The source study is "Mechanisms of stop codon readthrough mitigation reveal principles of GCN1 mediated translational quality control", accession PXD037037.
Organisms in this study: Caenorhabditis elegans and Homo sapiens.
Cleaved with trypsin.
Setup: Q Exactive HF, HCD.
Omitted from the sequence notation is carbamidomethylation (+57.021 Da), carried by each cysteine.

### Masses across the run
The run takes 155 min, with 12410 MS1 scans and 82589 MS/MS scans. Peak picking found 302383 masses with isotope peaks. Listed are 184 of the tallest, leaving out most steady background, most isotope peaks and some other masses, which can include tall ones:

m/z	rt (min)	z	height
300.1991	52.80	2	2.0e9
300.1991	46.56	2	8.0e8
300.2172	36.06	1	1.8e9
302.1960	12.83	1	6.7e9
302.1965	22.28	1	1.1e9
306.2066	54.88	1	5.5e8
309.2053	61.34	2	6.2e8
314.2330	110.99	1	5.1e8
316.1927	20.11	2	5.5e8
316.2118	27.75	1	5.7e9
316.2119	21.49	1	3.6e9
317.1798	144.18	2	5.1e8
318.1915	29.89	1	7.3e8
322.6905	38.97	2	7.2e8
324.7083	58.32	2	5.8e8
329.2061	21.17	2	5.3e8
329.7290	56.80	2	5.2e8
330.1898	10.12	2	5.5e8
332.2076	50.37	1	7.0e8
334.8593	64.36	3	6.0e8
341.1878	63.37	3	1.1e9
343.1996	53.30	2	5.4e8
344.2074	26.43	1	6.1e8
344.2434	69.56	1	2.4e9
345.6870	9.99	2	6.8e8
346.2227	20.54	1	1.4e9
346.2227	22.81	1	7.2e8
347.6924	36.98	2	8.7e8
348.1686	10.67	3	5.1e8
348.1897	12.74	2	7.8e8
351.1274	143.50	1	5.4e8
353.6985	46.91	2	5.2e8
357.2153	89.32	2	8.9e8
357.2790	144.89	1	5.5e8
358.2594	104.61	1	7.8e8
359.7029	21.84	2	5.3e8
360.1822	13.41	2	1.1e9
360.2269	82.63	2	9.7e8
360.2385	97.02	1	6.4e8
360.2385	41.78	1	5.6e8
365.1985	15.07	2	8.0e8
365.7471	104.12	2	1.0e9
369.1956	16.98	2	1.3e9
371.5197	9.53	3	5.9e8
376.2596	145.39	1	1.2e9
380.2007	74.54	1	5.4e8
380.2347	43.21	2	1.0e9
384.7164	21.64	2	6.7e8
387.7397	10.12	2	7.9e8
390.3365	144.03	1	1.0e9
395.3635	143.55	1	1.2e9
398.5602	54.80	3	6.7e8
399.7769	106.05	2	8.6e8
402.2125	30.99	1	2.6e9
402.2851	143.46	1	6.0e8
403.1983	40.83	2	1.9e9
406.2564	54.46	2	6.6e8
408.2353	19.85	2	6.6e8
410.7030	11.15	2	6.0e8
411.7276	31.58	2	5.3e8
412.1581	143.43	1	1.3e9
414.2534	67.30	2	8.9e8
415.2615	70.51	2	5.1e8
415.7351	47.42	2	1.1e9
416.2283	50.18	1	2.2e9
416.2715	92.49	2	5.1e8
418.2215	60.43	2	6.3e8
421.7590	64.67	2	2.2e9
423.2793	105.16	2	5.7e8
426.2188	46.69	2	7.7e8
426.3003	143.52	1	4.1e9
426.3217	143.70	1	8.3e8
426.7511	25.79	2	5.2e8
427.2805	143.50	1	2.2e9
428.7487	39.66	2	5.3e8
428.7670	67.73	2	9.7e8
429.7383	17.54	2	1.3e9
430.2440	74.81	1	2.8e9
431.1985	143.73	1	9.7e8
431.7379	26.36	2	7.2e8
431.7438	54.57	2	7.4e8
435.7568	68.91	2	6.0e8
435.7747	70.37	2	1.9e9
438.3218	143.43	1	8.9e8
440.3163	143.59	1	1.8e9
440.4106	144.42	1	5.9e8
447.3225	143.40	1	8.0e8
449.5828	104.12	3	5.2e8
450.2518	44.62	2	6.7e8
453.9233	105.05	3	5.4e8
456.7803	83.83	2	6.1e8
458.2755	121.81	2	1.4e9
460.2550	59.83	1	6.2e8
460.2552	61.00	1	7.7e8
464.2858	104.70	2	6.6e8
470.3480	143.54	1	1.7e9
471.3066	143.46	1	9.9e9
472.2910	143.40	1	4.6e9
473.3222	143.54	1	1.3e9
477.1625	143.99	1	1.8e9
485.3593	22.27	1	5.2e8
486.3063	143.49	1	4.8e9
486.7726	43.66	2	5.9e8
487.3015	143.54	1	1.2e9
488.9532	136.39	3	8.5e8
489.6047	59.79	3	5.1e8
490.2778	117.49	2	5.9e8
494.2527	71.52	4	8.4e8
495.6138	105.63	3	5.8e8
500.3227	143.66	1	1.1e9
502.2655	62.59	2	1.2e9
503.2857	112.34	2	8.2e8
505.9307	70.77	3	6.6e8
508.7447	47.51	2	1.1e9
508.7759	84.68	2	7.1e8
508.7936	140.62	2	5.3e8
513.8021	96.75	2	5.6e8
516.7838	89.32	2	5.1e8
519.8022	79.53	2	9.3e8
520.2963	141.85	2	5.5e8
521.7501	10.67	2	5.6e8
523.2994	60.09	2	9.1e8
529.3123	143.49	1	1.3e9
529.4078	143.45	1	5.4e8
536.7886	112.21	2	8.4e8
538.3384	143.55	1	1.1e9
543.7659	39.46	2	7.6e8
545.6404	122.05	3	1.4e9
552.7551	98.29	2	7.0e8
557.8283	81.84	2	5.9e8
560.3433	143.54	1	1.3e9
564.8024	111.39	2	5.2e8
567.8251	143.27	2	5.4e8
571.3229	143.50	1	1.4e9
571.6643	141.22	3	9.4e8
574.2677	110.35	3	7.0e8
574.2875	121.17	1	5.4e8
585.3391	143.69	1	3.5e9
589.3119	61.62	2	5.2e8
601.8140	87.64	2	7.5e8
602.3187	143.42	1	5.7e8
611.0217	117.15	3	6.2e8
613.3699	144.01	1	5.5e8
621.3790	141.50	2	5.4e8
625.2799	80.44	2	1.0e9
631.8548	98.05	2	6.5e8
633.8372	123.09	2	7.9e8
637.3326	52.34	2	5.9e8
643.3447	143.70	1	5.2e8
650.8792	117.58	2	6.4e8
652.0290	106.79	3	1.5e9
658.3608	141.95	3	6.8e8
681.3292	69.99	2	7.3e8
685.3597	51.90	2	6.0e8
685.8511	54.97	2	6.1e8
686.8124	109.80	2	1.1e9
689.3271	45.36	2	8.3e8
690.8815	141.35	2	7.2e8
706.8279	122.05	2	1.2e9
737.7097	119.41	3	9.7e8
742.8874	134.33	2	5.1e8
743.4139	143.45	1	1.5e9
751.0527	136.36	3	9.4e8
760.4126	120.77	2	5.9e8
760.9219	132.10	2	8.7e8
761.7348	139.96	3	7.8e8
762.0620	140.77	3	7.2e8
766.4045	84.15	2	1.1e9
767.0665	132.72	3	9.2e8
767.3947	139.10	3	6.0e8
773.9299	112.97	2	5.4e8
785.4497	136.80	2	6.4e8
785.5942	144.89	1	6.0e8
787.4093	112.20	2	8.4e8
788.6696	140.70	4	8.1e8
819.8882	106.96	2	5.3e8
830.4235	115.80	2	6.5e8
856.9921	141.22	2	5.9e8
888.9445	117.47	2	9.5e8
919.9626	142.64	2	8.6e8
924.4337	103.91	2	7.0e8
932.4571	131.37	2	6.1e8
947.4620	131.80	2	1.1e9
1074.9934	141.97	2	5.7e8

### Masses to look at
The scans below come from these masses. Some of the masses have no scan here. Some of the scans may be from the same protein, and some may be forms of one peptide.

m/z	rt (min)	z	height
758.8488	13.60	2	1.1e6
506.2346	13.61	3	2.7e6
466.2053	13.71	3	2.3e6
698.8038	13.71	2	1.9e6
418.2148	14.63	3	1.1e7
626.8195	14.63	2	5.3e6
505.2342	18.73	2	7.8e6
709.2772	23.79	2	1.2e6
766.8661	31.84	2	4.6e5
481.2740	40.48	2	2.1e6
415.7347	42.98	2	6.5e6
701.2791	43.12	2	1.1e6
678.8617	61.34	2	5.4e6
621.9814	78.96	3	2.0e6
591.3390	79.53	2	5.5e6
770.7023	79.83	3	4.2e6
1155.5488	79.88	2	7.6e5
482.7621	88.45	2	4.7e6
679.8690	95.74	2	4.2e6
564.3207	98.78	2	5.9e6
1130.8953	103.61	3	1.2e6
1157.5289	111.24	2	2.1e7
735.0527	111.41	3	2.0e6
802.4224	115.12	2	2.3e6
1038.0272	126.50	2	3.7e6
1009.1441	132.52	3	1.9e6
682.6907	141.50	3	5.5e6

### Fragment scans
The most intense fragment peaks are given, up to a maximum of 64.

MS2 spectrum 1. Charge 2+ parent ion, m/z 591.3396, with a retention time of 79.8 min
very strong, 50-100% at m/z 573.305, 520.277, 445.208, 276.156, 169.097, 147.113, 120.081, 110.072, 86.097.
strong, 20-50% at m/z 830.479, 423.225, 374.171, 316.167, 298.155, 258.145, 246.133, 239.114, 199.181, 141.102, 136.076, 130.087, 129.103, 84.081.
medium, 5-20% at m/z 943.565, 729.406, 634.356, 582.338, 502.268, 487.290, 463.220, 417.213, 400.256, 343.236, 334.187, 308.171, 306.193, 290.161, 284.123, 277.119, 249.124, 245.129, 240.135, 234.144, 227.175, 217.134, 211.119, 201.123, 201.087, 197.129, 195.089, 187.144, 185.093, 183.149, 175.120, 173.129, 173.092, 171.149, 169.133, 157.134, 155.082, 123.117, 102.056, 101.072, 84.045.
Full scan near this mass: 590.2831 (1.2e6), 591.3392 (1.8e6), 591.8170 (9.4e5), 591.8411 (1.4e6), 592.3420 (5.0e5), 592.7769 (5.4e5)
Fragment assignments: 147.11 -> y1 | 343.24 -> y3 | 400.26 -> y4 | 487.29 -> y5 | 634.36 -> y6 | 830.48 -> y8 | 943.57 -> y9 | 239.11 -> b2 | 129.10 -> y1-H2O | 130.09 -> y1-NH3 | 334.19 -> b3-H2O | 211.12 -> a2 | 582.34 -> precursor-H2O 2+ | 84.08 -> immonium K-NH3 | 86.10 -> immonium L/I | 110.07 -> immonium H | 120.08 -> immonium F
Best hit: HTIPVFSGPVK - 0.99
Source protein: Anaphase-promoting complex subunit 4-like WD40 domain-containing protein (aipl-1, O17939)

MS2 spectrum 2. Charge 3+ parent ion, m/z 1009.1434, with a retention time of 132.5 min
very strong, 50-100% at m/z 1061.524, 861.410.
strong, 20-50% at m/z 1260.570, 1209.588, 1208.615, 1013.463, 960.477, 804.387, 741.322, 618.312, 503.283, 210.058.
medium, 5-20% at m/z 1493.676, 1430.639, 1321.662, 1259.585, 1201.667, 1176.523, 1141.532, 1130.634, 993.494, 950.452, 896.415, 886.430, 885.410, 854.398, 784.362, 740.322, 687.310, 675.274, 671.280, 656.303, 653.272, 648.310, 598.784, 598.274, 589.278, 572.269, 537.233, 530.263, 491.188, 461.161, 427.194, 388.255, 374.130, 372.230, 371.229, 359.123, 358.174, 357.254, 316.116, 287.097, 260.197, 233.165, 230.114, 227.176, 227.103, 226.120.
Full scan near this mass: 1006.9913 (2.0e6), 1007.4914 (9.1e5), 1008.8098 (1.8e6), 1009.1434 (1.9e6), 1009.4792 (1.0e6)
Fragment assignments: 260.20 -> y2 | 388.26 -> y3 | 503.28 -> y4 | 618.31 -> y5 | 804.39 -> y6 | 861.41 -> y7 | 960.48 -> y8 | 1061.52 -> y9 | 1321.66 -> y11 | 671.28 -> b6 | 784.36 -> b7 | 885.41 -> b8 | 1013.46 -> b10 | 1141.53 -> b11 | 371.23 -> y3-NH3 | 653.27 -> b6-H2O | 656.30 -> b13-H2O 2+ | 1430.64 -> b27-NH3 2+ | 230.11 -> int. QT | 287.10 -> int. NGD | 358.17 -> int. TGAQ | 374.13 -> int. SNGD
Best hit: SPHTTM(ox)ITGAQTSSNGDLFTVGWDDQLK at M+2 - 0.70; alternatively SPHTTM(ox)ITGAQTSSN(deam)GDLFTVGWDDQLK at M+1 - 0.10; alternatively SP(ox)HTTMITGAQTSSNGDLFTVGWDDQLK at M+2 - 0.10
Source protein: Anaphase-promoting complex subunit 4-like WD40 domain-containing protein (aipl-1, O17939)

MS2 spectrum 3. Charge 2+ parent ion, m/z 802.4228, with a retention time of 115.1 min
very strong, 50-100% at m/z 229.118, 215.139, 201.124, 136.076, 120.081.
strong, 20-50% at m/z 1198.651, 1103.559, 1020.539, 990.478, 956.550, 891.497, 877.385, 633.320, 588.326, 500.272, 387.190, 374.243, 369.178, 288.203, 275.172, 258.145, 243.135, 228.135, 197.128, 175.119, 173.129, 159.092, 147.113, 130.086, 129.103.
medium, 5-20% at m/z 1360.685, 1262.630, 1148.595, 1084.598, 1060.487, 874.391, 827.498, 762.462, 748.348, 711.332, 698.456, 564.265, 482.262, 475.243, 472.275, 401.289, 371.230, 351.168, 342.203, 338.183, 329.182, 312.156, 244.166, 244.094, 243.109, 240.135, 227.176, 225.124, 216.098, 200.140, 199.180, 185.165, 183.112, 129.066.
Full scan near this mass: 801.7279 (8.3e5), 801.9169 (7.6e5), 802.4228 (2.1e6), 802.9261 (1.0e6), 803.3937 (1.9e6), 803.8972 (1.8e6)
Fragment assignments: 175.12 -> y1 | 288.20 -> y2 | 401.29 -> y3 | 762.46 -> y6 | 891.50 -> y7 | 1020.54 -> y8 | 1148.60 -> y9 | 1262.63 -> y10 | 229.12 -> b2 | 342.20 -> b3 | 698.46 -> y6-CH4SO | 827.50 -> y7-CH4SO | 1084.60 -> y9-CH4SO | 1198.65 -> y10-CH4SO | 201.12 -> a2
Best hit: VELNQEETM(ox)LIIR - 0.99
Source protein: SWI/SNF chromatin remodeling complex core catalytic subunit swsn-4 (swsn-4, G5EF53)

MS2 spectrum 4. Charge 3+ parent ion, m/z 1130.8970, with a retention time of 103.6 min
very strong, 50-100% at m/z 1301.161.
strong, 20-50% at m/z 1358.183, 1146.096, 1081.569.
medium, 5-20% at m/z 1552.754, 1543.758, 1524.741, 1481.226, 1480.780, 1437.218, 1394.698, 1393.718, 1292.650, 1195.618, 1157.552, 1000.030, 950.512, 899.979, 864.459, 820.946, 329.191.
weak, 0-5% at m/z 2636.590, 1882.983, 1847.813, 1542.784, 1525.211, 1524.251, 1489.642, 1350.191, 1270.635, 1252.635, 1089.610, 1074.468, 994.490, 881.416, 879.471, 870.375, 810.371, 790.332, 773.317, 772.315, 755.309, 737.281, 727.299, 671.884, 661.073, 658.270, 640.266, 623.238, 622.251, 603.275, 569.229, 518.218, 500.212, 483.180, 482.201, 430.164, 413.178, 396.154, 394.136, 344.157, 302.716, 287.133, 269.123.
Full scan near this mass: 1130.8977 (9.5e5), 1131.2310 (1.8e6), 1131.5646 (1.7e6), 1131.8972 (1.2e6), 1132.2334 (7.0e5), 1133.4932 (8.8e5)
Fragment assignments: 329.19 -> y3 | 879.47 -> y9 | 1089.61 -> y11 | 671.88 -> y13 2+ | 820.95 -> y16 2+ | 864.46 -> y17 2+ | 899.98 -> y18 2+ | 950.51 -> y19 2+ | 1000.03 -> y20 2+ | 1081.57 -> y21 2+ | 1146.10 -> y22 2+ | 1195.62 -> y23 2+ | 1252.64 -> y24 2+ | 1301.16 -> y25 2+ | 1358.18 -> y26 2+ | 1393.72 -> y27 2+ | 1437.22 -> y28 2+ | 1524.25 -> y30 2+ | 1552.75 -> y31 2+ | 287.13 -> b3 | 344.16 -> b4 | 518.22 -> b6 | 790.33 -> b9 | 1847.81 -> b19 | 1882.98 -> y19-NH3 | 1292.65 -> y25-NH3 2+ | 1543.76 -> y31-H2O 2+ | 269.12 -> b3-H2O | 413.18 -> b5-H2O | 500.21 -> b6-H2O | 658.27 -> b8-H2O | 772.32 -> b9-H2O | 773.32 -> b9-NH3 | 870.38 -> b10-NH3 | 603.28 -> int. PNVEY | 1524.74 -> y30 2+ M+1
Best hit: GTQGSSSANPNVEYVTASPNSPRPLPGPVAEGPR - 0.99
Source protein: Signal recognition particle subunit SRP72 (srpa-72, P91240)

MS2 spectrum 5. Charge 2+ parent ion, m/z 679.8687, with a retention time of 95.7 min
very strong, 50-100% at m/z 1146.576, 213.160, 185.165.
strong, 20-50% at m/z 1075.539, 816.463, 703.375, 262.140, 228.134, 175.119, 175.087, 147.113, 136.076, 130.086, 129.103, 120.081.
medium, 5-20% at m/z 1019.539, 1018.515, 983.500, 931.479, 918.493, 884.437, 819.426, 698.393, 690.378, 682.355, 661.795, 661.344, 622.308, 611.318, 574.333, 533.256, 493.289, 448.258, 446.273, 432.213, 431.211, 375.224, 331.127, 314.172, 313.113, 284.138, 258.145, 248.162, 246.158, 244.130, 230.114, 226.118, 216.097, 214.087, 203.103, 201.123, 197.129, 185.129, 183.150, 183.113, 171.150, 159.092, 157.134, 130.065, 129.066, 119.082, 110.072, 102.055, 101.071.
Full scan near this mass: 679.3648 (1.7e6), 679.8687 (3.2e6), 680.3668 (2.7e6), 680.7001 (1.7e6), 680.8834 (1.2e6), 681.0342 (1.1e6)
Fragment assignments: 175.12 -> y1 | 246.16 -> y2 | 446.27 -> y4 | 574.33 -> y5 | 703.38 -> y6 | 816.46 -> y7 | 931.48 -> y8 | 1018.52 -> y9 | 1075.54 -> y10 | 1146.58 -> y11 | 213.16 -> b2 | 185.17 -> a2 | 129.07 -> int. AG | 157.13 -> int. LA-CO | 183.11 -> int. SL-H2O | 185.13 -> int. LA | 201.12 -> int. SL | 216.10 -> int. QS | 331.13 -> int. AGSD | 101.07 -> immonium Q | 102.06 -> immonium E
Best hit: VLAGSDLEQSLAR - 0.99
Source protein: Signal recognition particle subunit SRP72 (srpa-72, P91240)

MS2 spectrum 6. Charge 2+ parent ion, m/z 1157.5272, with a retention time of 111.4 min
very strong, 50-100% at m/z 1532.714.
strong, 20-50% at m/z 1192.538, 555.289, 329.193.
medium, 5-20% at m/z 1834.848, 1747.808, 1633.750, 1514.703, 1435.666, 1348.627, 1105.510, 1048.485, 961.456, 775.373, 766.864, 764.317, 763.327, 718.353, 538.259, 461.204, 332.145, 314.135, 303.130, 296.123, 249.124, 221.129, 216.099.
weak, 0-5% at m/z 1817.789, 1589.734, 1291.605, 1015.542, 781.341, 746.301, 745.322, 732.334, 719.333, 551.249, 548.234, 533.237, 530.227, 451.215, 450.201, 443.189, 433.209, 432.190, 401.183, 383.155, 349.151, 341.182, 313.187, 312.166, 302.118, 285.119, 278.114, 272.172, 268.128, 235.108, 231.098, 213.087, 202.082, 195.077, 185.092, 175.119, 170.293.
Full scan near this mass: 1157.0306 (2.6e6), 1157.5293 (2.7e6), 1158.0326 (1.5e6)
Fragment assignments: no ion series assigned
Best hit: no reliable match

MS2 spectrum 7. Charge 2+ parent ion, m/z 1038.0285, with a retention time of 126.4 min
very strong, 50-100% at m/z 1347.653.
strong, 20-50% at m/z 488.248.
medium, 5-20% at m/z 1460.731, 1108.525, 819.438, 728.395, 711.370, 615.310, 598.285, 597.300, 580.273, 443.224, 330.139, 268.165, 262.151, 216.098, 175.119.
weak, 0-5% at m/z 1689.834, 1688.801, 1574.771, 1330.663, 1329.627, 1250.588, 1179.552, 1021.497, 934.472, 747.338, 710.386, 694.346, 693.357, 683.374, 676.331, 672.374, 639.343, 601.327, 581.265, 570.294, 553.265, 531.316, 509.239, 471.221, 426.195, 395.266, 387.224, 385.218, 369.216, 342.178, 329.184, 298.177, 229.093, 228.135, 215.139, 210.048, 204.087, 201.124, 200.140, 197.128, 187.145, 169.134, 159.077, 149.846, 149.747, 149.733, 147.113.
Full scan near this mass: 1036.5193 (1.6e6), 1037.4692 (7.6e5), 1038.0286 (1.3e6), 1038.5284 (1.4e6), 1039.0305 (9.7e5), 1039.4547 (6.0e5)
Fragment assignments: 175.12 -> y1 | 262.15 -> y2 | 488.25 -> y4 | 601.33 -> y5 | 672.37 -> y6 | 819.44 -> y7 | 934.47 -> y8 | 1021.50 -> y9 | 1108.53 -> y10 | 1179.55 -> y11 | 1250.59 -> y12 | 1347.65 -> y13 | 1460.73 -> y14 | 1574.77 -> y15 | 1688.80 -> y16 | 387.22 -> b4 | 615.31 -> b6 | 728.40 -> b7 | 471.22 -> y4-NH3 | 1329.63 -> y13-H2O | 268.17 -> b3-H2O | 369.22 -> b4-H2O | 597.30 -> b6-H2O | 598.29 -> b6-NH3 | 710.39 -> b7-H2O | 711.37 -> b7-NH3 | 159.08 -> int. AS | 187.15 -> int. TI-CO | 197.13 -> int. TI-H2O | 200.14 -> int. NI-CO | 215.14 -> int. TI | 216.10 -> int. TN | 228.14 -> int. NI | 229.09 -> int. NN | 329.18 -> int. ITN | 330.14 -> int. TNN | 342.18 -> int. NNI | 443.22 -> int. ITNN
Best hit: ATITNNIPAASSDFALPESR - 0.99
Source protein: Signal recognition particle subunit SRP72 (srpa-72, P91240)

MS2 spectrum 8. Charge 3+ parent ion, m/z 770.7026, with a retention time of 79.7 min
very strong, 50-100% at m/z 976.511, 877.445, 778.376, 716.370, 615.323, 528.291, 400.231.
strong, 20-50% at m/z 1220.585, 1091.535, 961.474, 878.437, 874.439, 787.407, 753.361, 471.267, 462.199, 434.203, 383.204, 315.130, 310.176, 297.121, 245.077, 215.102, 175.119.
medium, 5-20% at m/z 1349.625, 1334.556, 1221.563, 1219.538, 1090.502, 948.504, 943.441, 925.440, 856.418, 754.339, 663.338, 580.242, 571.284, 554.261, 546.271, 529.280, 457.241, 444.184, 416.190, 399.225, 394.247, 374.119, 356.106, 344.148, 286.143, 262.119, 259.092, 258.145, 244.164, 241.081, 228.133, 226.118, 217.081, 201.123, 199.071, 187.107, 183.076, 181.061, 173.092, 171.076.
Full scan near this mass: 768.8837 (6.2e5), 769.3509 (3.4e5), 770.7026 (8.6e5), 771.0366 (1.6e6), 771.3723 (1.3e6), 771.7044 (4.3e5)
Fragment assignments: 175.12 -> y1 | 400.23 -> y3 | 471.27 -> y4 | 528.29 -> y5 | 615.32 -> y6 | 716.37 -> y7 | 787.41 -> y8 | 874.44 -> y9 | 961.47 -> y10 | 1090.50 -> y11 | 1219.54 -> y12 | 663.34 -> b5 | 778.38 -> b6 | 877.45 -> b7 | 976.51 -> b8 | 1091.54 -> b9 | 546.27 -> b9 2+ | 1220.59 -> b10 | 1349.63 -> b11 | 383.20 -> y3-NH3 | 856.42 -> y9-H2O | 173.09 -> int. AT | 187.11 -> int. DV-CO | 199.07 -> int. ES-H2O | 215.10 -> int. DV | 217.08 -> int. ES | 226.12 -> int. PQ | 241.08 -> int. EE-H2O | 245.08 -> int. DE | 259.09 -> int. EE | 344.15 -> int. VDE | 374.12 -> int. DEE
Best hit: ERITYDVVDEESSATSGAPQR - 0.99
Source protein: RNA-binding protein rnp-4 (rnp-4, Q21832)

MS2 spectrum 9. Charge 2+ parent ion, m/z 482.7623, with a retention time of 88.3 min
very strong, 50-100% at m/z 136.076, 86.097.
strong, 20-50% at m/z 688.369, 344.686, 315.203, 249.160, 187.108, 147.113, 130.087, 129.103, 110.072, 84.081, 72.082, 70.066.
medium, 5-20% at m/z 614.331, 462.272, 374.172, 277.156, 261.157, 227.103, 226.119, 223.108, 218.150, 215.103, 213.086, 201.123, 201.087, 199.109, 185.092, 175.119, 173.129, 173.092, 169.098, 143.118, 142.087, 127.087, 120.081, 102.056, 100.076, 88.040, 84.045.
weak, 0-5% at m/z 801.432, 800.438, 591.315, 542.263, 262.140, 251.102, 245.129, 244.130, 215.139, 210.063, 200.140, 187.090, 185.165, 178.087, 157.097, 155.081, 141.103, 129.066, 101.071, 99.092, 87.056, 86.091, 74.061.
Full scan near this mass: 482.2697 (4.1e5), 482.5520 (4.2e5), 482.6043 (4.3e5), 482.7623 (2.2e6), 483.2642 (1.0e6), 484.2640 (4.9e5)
Fragment assignments: 147.11 -> y1 | 218.15 -> y2 | 315.20 -> y3 | 462.27 -> y4 | 591.32 -> y5 | 688.37 -> y6 | 344.69 -> y6 2+ | 277.16 -> b2 | 129.10 -> y1-H2O | 130.09 -> y1-NH3 | 200.14 -> y2-H2O | 201.12 -> y2-NH3 | 249.16 -> a2 | 141.10 -> int. PA-CO | 169.10 -> int. PA | 199.11 -> int. PE-CO | 227.10 -> int. PE | 245.13 -> int. FP | 374.17 -> int. PEF | 542.26 -> int. PEFPA | 70.07 -> immonium P | 84.05 -> immonium E-H2O | 84.08 -> immonium K-NH3 | 86.10 -> immonium L/I | 102.06 -> immonium E | 120.08 -> immonium F | 136.08 -> immonium Y
Best hit: YLPEFPAK - 0.99
Source protein: Beta-lactamase-related domain-containing protein (lact-9, O62481)

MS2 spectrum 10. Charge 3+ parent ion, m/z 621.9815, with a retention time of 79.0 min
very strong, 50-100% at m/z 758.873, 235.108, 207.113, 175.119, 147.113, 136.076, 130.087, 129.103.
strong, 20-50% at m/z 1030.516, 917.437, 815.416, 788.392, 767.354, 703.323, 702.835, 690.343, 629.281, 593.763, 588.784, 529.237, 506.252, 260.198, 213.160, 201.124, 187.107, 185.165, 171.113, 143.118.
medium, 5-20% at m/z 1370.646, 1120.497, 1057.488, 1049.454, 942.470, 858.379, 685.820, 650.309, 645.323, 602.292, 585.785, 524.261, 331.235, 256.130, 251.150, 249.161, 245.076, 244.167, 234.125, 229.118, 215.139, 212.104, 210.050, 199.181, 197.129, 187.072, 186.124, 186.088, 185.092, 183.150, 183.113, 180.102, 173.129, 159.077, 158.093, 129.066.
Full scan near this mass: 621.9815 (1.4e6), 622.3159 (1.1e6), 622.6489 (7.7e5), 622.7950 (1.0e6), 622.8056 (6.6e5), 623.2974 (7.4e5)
Fragment assignments: 147.11 -> y1 | 260.20 -> y2 | 331.24 -> y3 | 690.34 -> y11 2+ | 758.87 -> y12 2+ | 506.25 -> y12 3+ | 815.42 -> y13 2+ | 235.11 -> b2 | 524.26 -> b8 2+ | 588.78 -> b9 2+ | 645.32 -> b10 2+ | 702.84 -> b11 2+ | 767.35 -> b12 2+ | 129.10 -> y1-H2O | 130.09 -> y1-NH3 | 234.13 -> b4-H2O 2+ | 207.11 -> a2 | 201.12 -> int. LD-CO | 229.12 -> int. LD | 245.08 -> int. DE | 251.15 -> int. IH | 529.24 -> int. RQDE | 136.08 -> immonium Y
Best hit: AYIHYRQDELDEAIK - 0.99
Source protein: Signal recognition particle subunit SRP72 (srpa-72, P91240)

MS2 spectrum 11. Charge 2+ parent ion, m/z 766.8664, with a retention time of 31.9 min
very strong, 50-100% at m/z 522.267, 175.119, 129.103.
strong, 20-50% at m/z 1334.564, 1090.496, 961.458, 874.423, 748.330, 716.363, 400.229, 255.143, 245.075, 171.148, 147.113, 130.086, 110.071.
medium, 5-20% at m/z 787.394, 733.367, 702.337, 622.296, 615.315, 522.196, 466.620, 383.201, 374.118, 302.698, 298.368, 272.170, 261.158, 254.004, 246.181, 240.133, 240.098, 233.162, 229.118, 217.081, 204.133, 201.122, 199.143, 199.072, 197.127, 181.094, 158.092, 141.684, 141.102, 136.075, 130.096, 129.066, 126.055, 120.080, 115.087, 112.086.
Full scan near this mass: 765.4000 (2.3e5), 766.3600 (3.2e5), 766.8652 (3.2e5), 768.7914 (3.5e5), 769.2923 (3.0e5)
Relative to scan 8, the neutral mass is about 777.37 Da lighter. The peaks in common include scan 8's y1, y3, y6, y7, y8, y9, y10 and y11. Moved by the same mass: scan 8's b8 to 199.14 (b2 here).
Fragment assignments: 175.12 -> y1 | 400.23 -> y3 | 615.32 -> y6 | 716.36 -> y7 | 787.39 -> y8 | 874.42 -> y9 | 961.46 -> y10 | 1090.50 -> y11 | 1334.56 -> y13 | 199.14 -> b2 | 158.09 -> y1-NH3 | 383.20 -> y3-NH3 | 171.15 -> a2 | 374.12 -> int. DEE | 112.09 -> immonium R-NH3
Best hit: VVDEESSATSGAPQR - 0.99
Source protein: RNA-binding protein rnp-4 (rnp-4, Q21832)

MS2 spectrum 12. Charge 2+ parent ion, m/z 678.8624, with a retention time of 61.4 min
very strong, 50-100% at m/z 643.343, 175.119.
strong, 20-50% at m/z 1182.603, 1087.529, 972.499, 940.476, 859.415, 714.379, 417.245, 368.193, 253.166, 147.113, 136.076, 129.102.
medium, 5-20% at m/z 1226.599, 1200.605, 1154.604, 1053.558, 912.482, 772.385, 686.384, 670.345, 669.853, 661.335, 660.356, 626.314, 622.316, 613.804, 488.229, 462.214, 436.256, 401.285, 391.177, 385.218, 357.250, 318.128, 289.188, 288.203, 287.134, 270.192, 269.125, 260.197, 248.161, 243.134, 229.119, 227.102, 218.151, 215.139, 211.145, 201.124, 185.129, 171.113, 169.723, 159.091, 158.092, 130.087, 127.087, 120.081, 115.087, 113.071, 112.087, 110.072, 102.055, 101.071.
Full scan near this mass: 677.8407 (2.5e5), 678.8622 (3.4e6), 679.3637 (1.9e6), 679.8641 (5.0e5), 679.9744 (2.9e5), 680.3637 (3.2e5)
Fragment assignments: no ion series assigned
Best hit: none found

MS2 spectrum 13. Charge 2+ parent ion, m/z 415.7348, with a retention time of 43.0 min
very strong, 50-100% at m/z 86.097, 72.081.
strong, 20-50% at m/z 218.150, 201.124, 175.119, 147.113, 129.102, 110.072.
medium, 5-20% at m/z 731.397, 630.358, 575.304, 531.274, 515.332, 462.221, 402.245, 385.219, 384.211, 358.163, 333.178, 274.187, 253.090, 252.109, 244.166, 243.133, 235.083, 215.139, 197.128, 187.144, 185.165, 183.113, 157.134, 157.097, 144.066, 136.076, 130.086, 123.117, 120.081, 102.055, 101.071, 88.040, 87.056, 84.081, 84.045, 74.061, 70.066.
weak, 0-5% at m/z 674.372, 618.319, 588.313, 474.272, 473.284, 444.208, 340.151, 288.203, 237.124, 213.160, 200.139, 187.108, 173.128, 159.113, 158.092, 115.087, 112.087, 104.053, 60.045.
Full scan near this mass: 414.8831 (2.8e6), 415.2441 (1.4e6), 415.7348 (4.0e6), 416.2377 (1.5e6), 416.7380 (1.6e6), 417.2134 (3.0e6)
Fragment assignments: 147.11 -> y1 | 218.15 -> y2 | 333.18 -> y3 | 462.22 -> y4 | 575.30 -> y5 | 674.37 -> y6 | 731.40 -> y7 | 157.10 -> b2 | 130.09 -> y1-NH3 | 200.14 -> y2-H2O | 201.12 -> y2-NH3 | 444.21 -> y4-H2O | 129.10 -> a2 | 185.17 -> int. VL-CO | 213.16 -> int. VL | 215.14 -> int. LE-CO | 243.13 -> int. LE | 340.15 -> int. LED-H2O | 358.16 -> int. LED | 72.08 -> immonium V | 84.05 -> immonium E-H2O | 84.08 -> immonium K-NH3 | 86.10 -> immonium L/I | 88.04 -> immonium D | 102.06 -> immonium E
Best hit: VGVLEDAK - 0.99
Source protein: Anaphase-promoting complex subunit 4-like WD40 domain-containing protein (aipl-1, O17939)

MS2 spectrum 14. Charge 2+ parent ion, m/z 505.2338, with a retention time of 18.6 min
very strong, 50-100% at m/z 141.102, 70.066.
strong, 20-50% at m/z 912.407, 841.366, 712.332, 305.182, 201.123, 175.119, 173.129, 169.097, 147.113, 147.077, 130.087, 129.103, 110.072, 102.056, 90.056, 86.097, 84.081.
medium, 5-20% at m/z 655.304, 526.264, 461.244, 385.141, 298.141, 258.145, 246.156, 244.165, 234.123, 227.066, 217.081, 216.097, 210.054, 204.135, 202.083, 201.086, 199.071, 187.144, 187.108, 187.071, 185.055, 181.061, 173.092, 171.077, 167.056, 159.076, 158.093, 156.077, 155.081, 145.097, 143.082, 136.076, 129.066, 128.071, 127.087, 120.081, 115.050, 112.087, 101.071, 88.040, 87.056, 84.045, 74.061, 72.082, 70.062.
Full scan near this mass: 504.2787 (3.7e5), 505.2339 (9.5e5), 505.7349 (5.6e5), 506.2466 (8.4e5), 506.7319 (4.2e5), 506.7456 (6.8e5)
Fragment assignments: 175.12 -> y1 | 526.26 -> y4 | 655.30 -> y5 | 712.33 -> y6 | 841.37 -> y7 | 912.41 -> y8 | 169.10 -> b2 | 298.14 -> b3 | 158.09 -> y1-NH3 | 141.10 -> a2 | 70.07 -> immonium P | 74.06 -> immonium T | 84.05 -> immonium E-H2O | 102.06 -> immonium E | 112.09 -> immonium R-NH3 | 136.08 -> immonium Y
Best hit: PAEGESYTR - 0.99
Source protein: PAT complex subunit CCDC47 (ccdc-47, Q23382)

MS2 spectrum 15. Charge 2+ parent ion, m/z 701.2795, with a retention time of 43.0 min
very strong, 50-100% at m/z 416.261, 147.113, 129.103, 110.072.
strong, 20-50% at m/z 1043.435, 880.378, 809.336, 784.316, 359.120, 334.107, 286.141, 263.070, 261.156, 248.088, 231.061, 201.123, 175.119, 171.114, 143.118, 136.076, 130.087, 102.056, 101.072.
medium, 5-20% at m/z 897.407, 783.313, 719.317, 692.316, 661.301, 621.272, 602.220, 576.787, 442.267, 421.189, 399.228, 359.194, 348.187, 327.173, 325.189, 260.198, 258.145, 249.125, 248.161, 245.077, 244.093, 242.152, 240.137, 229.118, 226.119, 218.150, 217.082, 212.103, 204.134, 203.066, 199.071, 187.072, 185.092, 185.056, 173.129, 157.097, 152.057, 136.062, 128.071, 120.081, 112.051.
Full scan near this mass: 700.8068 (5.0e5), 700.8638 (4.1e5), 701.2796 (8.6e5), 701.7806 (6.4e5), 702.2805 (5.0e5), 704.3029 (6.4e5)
Fragment assignments: 147.11 -> y1 | 248.16 -> y2 | 621.27 -> y5 | 809.34 -> y7 | 880.38 -> y8 | 1043.44 -> y9 | 231.06 -> b2 | 359.12 -> b3 | 129.10 -> y1-H2O | 130.09 -> y1-NH3 | 359.19 -> y3-H2O | 203.07 -> a2 | 101.07 -> immonium Q | 102.06 -> immonium E | 136.08 -> immonium Y
Best hit: DDQYAGMDEETK - 0.99
Source protein: SWI/SNF chromatin remodeling complex core catalytic subunit swsn-4 (swsn-4, G5EF53)

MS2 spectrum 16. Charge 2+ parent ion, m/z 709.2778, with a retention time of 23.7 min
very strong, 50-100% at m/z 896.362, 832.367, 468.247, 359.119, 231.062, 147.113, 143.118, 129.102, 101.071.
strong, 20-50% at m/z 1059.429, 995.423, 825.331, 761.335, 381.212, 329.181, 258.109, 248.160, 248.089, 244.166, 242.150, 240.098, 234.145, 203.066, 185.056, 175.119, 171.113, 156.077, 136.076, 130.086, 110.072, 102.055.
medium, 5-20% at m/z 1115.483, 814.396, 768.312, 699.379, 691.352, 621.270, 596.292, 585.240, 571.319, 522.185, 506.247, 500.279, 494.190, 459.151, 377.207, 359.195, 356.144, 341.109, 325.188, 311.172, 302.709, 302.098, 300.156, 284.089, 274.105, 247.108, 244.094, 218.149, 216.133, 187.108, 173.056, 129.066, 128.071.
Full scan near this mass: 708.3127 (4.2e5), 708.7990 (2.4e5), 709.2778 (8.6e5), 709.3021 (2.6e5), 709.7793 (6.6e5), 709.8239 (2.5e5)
Against scan 15, the neutral mass is about 16.00 Da heavier. Shared peaks include that scan's b2, b3, y1, y2 and y5. Shifted by that mass: scan 15's y7 to 825.33, y8 to 896.36, y9 to 1059.43.
Fragment assignments: 147.11 -> y1 | 248.16 -> y2 | 377.21 -> y3 | 506.25 -> y4 | 621.27 -> y5 | 768.31 -> y6 | 825.33 -> y7 | 896.36 -> y8 | 1059.43 -> y9 | 231.06 -> b2 | 359.12 -> b3 | 522.19 -> b4 | 129.10 -> y1-H2O | 130.09 -> y1-NH3 | 359.20 -> y3-H2O | 761.34 -> y7-CH4SO | 832.37 -> y8-CH4SO | 585.24 -> y10-H2O 2+ | 341.11 -> b3-H2O | 203.07 -> a2 | 494.19 -> a4 | 101.07 -> immonium Q | 102.06 -> immonium E | 136.08 -> immonium Y
Best hit: DDQYAGM(ox)DEETK - 0.99
Source protein: SWI/SNF chromatin remodeling complex core catalytic subunit swsn-4 (swsn-4, G5EF53)

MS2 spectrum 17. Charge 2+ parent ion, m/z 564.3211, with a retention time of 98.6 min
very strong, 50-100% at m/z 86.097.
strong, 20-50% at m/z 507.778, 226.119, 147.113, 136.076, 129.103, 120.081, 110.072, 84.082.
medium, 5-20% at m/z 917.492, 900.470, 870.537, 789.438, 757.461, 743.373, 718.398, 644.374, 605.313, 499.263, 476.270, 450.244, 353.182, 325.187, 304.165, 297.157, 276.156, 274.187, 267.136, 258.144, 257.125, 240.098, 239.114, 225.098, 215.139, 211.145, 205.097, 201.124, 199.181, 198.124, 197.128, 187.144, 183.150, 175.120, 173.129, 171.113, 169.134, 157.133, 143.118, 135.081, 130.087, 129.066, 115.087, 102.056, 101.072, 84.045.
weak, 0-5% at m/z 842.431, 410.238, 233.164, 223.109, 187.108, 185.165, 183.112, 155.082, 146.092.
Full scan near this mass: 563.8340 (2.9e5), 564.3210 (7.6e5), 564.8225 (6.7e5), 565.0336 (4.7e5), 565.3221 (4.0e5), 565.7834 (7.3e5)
Fragment assignments: 147.11 -> y1 | 276.16 -> y2 | 476.27 -> y4 | 605.31 -> y5 | 718.40 -> y6 | 789.44 -> y7 | 917.49 -> y8 | 507.78 -> y9 2+ | 211.15 -> b2 | 410.24 -> b4 | 129.10 -> y1-H2O | 130.09 -> y1-NH3 | 258.14 -> y2-H2O | 900.47 -> y8-NH3 | 450.24 -> y8-H2O 2+ | 499.26 -> y9-NH3 2+ | 183.15 -> a2 | 297.16 -> int. PQA | 84.05 -> immonium E-H2O | 84.08 -> immonium K-NH3 | 86.10 -> immonium L/I | 101.07 -> immonium Q | 102.06 -> immonium E
Best hit: LPQALESLEK - 0.99
Source protein: Signal recognition particle subunit SRP72 (srpa-72, P91240)

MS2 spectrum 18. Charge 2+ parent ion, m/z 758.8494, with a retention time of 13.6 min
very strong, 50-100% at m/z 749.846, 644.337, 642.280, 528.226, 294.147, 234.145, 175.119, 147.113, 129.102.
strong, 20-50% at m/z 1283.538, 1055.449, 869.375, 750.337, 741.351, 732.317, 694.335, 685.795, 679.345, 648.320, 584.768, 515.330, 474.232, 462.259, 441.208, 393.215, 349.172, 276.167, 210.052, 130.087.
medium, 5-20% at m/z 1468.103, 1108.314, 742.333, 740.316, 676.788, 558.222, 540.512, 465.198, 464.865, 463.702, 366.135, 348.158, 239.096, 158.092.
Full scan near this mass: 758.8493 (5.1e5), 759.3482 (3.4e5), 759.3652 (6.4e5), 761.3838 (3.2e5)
Fragment assignments: 147.11 -> y1 | 234.15 -> y2 | 349.17 -> y3 | 462.26 -> y4 | 648.32 -> y6 | 474.23 -> b4 | 732.32 -> b6 | 869.38 -> b7 | 463.70 -> b8 2+ | 1055.45 -> b9 | 528.23 -> b9 2+ | 584.77 -> b10 2+ | 1283.54 -> b11 | 642.28 -> b11 2+ | 685.80 -> b12 2+ | 129.10 -> y1-H2O | 130.09 -> y1-NH3 | 676.79 -> b12-H2O 2+ | 749.85 -> precursor-H2O 2+ | 750.34 -> precursor-NH3 2+
Best hit: RTTDEEHGELDSK - 0.99
Source protein: U3 small nucleolar RNA-associated protein 18 homolog (B0280.9, P42000)

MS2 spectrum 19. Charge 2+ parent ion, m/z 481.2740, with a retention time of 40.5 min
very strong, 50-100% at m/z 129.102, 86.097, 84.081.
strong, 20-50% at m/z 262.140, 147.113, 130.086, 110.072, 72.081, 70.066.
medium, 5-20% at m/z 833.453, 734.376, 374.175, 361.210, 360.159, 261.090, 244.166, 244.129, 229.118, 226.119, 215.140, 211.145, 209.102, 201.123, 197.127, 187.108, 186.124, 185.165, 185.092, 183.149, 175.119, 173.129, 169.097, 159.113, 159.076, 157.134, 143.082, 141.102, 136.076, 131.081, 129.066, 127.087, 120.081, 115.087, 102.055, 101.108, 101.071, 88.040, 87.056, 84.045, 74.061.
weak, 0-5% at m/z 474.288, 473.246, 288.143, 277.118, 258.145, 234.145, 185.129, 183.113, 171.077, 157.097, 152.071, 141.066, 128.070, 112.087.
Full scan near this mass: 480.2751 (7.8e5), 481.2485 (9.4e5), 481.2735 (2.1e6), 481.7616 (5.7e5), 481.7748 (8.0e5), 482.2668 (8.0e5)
Fragment assignments: 147.11 -> y1 | 262.14 -> y2 | 361.21 -> y3 | 474.29 -> y4 | 734.38 -> y6 | 833.45 -> y7 | 129.10 -> y1-H2O | 130.09 -> y1-NH3 | 244.13 -> y2-H2O | 211.15 -> b2-NH3 | 101.11 -> a1 | 360.16 -> int. VEM | 374.18 -> int. EML | 473.25 -> int. VEML | 72.08 -> immonium V | 84.05 -> immonium E-H2O | 84.08 -> immonium K-NH3 | 86.10 -> immonium L/I | 88.04 -> immonium D | 102.06 -> immonium E
Best hit: KVEMLVDK - 0.99
Source protein: Cysteine synthase 3 (cysl-3, O01592)

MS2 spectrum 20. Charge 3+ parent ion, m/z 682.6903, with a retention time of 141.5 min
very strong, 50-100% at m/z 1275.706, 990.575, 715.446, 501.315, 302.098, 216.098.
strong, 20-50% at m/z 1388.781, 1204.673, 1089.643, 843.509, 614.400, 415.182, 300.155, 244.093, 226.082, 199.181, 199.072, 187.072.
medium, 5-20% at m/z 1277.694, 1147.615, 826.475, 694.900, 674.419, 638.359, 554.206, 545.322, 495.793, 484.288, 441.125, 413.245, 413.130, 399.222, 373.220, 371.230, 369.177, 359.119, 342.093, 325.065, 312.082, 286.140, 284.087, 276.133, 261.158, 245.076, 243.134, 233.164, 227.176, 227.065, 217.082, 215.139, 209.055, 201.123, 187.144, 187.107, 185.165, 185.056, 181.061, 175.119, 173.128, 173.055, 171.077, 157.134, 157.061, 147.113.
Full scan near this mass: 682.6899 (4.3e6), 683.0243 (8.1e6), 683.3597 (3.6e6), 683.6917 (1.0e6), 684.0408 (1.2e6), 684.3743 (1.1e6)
Fragment assignments: 147.11 -> y1 | 501.32 -> y4 | 614.40 -> y5 | 715.45 -> y6 | 843.51 -> y7 | 990.58 -> y8 | 495.79 -> y8 2+ | 1089.64 -> y9 | 545.32 -> y9 2+ | 1204.67 -> y10 | 1275.71 -> y11 | 638.36 -> y11 2+ | 1388.78 -> y12 | 694.90 -> y12 2+ | 244.09 -> b2 | 359.12 -> b3 | 484.29 -> y4-NH3 | 826.48 -> y7-NH3 | 226.08 -> b2-H2O | 227.07 -> b2-NH3 | 342.09 -> b3-NH3 | 216.10 -> a2 | 173.06 -> int. DG | 187.07 -> int. GE | 187.14 -> int. TL-CO | 199.18 -> int. LI-CO | 215.14 -> int. TL | 217.08 -> int. ED-CO | 227.18 -> int. LI | 243.13 -> int. EL | 245.08 -> int. ED | 276.13 -> int. FQ | 284.09 -> int. EDG-H2O | 286.14 -> int. ADV | 300.16 -> int. GEL | 302.10 -> int. EDG | 399.22 -> int. IADV | 415.18 -> int. DGEL
Best hit: NEDGELIADVFQTLPTRK - 0.99
Source protein: SWI/SNF chromatin remodeling complex core catalytic subunit swsn-4 (swsn-4, G5EF53)

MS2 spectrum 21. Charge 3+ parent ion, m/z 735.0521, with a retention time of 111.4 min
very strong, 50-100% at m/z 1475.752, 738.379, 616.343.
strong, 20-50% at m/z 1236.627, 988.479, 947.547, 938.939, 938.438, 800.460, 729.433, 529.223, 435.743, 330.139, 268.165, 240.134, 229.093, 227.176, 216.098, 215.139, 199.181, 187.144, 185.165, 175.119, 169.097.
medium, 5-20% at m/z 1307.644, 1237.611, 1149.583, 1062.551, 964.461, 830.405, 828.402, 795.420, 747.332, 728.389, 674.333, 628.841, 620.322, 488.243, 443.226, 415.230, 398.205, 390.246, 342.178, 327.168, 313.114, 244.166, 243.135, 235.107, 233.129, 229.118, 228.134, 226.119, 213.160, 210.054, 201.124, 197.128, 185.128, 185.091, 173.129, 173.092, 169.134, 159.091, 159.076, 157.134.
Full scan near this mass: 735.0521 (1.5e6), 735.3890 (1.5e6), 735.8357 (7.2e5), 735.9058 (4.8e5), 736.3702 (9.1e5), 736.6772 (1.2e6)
Compared with scan 7, the neutral mass is about 128.09 Da heavier. Shared peaks include scan 7's b7. Moved by the same mass: scan 7's y2 to 390.25 (y3 here), y4 to 616.34 (y5 here), y5 to 729.43 (y6 here), y6 to 800.46 (y7 here), y7 to 947.55 (y8 here).
Fragment assignments: 390.25 -> y3 | 616.34 -> y5 | 729.43 -> y6 | 800.46 -> y7 | 947.55 -> y8 | 1062.55 -> y9 | 1149.58 -> y10 | 1236.63 -> y11 | 1307.64 -> y12 | 1475.75 -> y14 | 738.38 -> y14 2+ | 173.09 -> b2 | 728.39 -> b7 | 268.17 -> b3-H2O | 240.13 -> int. PAA | 327.17 -> int. PAAS | 330.14 -> int. TNN | 342.18 -> int. NNI | 443.23 -> int. ITNN | 529.22 -> int. PAASSD
Best hit: ATITNNIPAASSDFALPESRK - 0.99
Source protein: Signal recognition particle subunit SRP72 (srpa-72, P91240)

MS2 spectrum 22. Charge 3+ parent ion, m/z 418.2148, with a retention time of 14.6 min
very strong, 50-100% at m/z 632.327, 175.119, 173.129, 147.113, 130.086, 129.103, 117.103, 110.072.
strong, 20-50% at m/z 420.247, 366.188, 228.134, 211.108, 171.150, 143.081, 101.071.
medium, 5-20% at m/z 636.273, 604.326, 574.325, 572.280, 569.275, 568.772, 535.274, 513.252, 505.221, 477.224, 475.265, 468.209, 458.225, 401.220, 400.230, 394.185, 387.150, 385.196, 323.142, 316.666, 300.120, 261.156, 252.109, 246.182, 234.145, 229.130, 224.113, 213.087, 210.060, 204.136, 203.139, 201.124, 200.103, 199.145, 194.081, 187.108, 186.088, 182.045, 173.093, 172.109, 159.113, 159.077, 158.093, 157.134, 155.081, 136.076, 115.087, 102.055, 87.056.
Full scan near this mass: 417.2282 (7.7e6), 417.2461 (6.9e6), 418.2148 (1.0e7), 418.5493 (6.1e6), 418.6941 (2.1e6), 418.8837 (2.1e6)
Fragment assignments: 147.11 -> y1 | 246.18 -> y2 | 420.25 -> y4 | 535.27 -> y5 | 632.33 -> y6 | 316.67 -> y6 2+ | 385.20 -> y7 2+ | 513.25 -> y10 2+ | 228.13 -> b2 | 129.10 -> y1-H2O | 130.09 -> y1-NH3 | 568.77 -> y11-NH3 2+ | 211.11 -> b2-NH3 | 300.12 -> int. PDS | 387.15 -> int. PDSS | 394.19 -> int. AANH | 87.06 -> immonium N | 101.07 -> immonium Q | 110.07 -> immonium H | 569.28 -> y11-NH3 2+ M+1
Best hit: VQAANHPDSSVK - 0.99
Source protein: Signal recognition particle subunit SRP72 (srpa-72, P91240)

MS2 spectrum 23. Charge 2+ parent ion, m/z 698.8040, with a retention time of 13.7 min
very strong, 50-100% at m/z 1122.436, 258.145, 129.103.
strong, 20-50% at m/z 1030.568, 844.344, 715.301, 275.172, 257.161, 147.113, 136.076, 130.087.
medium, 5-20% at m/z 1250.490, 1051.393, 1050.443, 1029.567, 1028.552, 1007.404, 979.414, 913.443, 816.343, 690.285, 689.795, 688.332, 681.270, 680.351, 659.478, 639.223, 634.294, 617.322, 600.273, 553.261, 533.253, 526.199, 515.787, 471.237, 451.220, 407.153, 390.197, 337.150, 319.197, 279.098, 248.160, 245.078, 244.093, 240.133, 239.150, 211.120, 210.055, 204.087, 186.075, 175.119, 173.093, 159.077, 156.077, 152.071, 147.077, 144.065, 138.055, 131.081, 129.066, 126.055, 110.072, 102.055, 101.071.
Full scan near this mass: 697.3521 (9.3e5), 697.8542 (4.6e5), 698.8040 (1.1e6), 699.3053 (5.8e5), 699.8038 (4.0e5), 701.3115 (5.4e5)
Fragment assignments: 147.11 -> y1 | 275.17 -> y2 | 390.20 -> y3 | 553.26 -> y4 | 471.24 -> b4 | 600.27 -> b5 | 715.30 -> b6 | 844.34 -> b7 | 1007.40 -> b8 | 1122.44 -> b9 | 1250.49 -> b10 | 129.10 -> y1-H2O | 130.09 -> y1-NH3 | 257.16 -> y2-H2O | 258.15 -> y2-NH3 | 211.12 -> b2-NH3 | 816.34 -> a7 | 979.41 -> a8 | 689.80 -> precursor-H2O 2+ | 690.29 -> precursor-NH3 2+ | 244.09 -> int. NE | 245.08 -> int. ED | 279.10 -> int. YD | 407.15 -> int. YDQ | 101.07 -> immonium Q | 102.06 -> immonium E | 136.08 -> immonium Y
Best hit: ARNEEDEYDQK - 0.99
Source protein: SWI/SNF chromatin remodeling complex core catalytic subunit swsn-4 (swsn-4, G5EF53)

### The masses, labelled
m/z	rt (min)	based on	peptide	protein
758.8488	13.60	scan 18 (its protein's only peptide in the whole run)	RTTDEEHGELDSK	B0280.9 (rests on one peptide)
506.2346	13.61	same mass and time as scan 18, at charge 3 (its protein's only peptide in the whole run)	RTTDEEHGELDSK	B0280.9 (rests on one peptide)
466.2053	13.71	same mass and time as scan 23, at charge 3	ARNEEDEYDQK	swsn-4
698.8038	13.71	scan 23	ARNEEDEYDQK	swsn-4
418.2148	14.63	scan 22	VQAANHPDSSVK	srpa-72
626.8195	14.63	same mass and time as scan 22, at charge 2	VQAANHPDSSVK	srpa-72
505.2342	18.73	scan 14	PAEGESYTR	ccdc-47
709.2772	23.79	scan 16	DDQYAGM(ox)DEETK	swsn-4
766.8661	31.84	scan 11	VVDEESSATSGAPQR	rnp-4
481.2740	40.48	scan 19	KVEMLVDK	cysl-3
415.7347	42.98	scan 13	VGVLEDAK	aipl-1
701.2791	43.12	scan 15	DDQYAGMDEETK	swsn-4
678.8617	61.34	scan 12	not assigned	-
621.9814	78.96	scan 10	AYIHYRQDELDEAIK	srpa-72
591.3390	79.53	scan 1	HTIPVFSGPVK	aipl-1
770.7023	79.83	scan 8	ERITYDVVDEESSATSGAPQR	rnp-4
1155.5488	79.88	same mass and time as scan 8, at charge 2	ERITYDVVDEESSATSGAPQR	rnp-4
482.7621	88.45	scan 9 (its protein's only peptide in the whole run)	YLPEFPAK	lact-9 (rests on one peptide)
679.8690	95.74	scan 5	VLAGSDLEQSLAR	srpa-72
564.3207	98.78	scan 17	LPQALESLEK	srpa-72
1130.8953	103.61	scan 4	GTQGSSSANPNVEYVTASPNSPRPLPGPVAEGPR	srpa-72
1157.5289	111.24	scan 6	not assigned	-
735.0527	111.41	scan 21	ATITNNIPAASSDFALPESRK	srpa-72
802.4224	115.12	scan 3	VELNQEETM(ox)LIIR	swsn-4
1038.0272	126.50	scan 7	ATITNNIPAASSDFALPESR	srpa-72
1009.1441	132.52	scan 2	SPHTTM(ox)ITGAQTSSNGDLFTVGWDDQLK at M+2 (modification uncertain)	aipl-1
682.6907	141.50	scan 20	NEDGELIADVFQTLPTRK	swsn-4

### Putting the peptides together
- Scans 1, 2 and 13: 3 peptides of Anaphase-promoting complex subunit 4-like WD40 domain-containing protein (aipl-1, O17939). These scans cover residues 97-107, 225-232 and 360-387 of its 600 residues.
- Scans 3, 15, 16, 20 and 23: 4 peptides of SWI/SNF chromatin remodeling complex core catalytic subunit swsn-4 (swsn-4, G5EF53). These scans cover residues 469-480, 488-498, 733-745 and 1198-1215 of its 1474 residues.
- Scans 4, 5, 7, 10, 17, 21 and 22: 7 peptides of Signal recognition particle subunit SRP72 (srpa-72, P91240). These scans cover residues 82-96, 187-196, 246-278, 353-365 and 584-617 of its 635 residues.
- Scans 8 and 11: 2 peptides of RNA-binding protein rnp-4 (rnp-4, Q21832). These scans cover residues 30-50 of its 142 residues.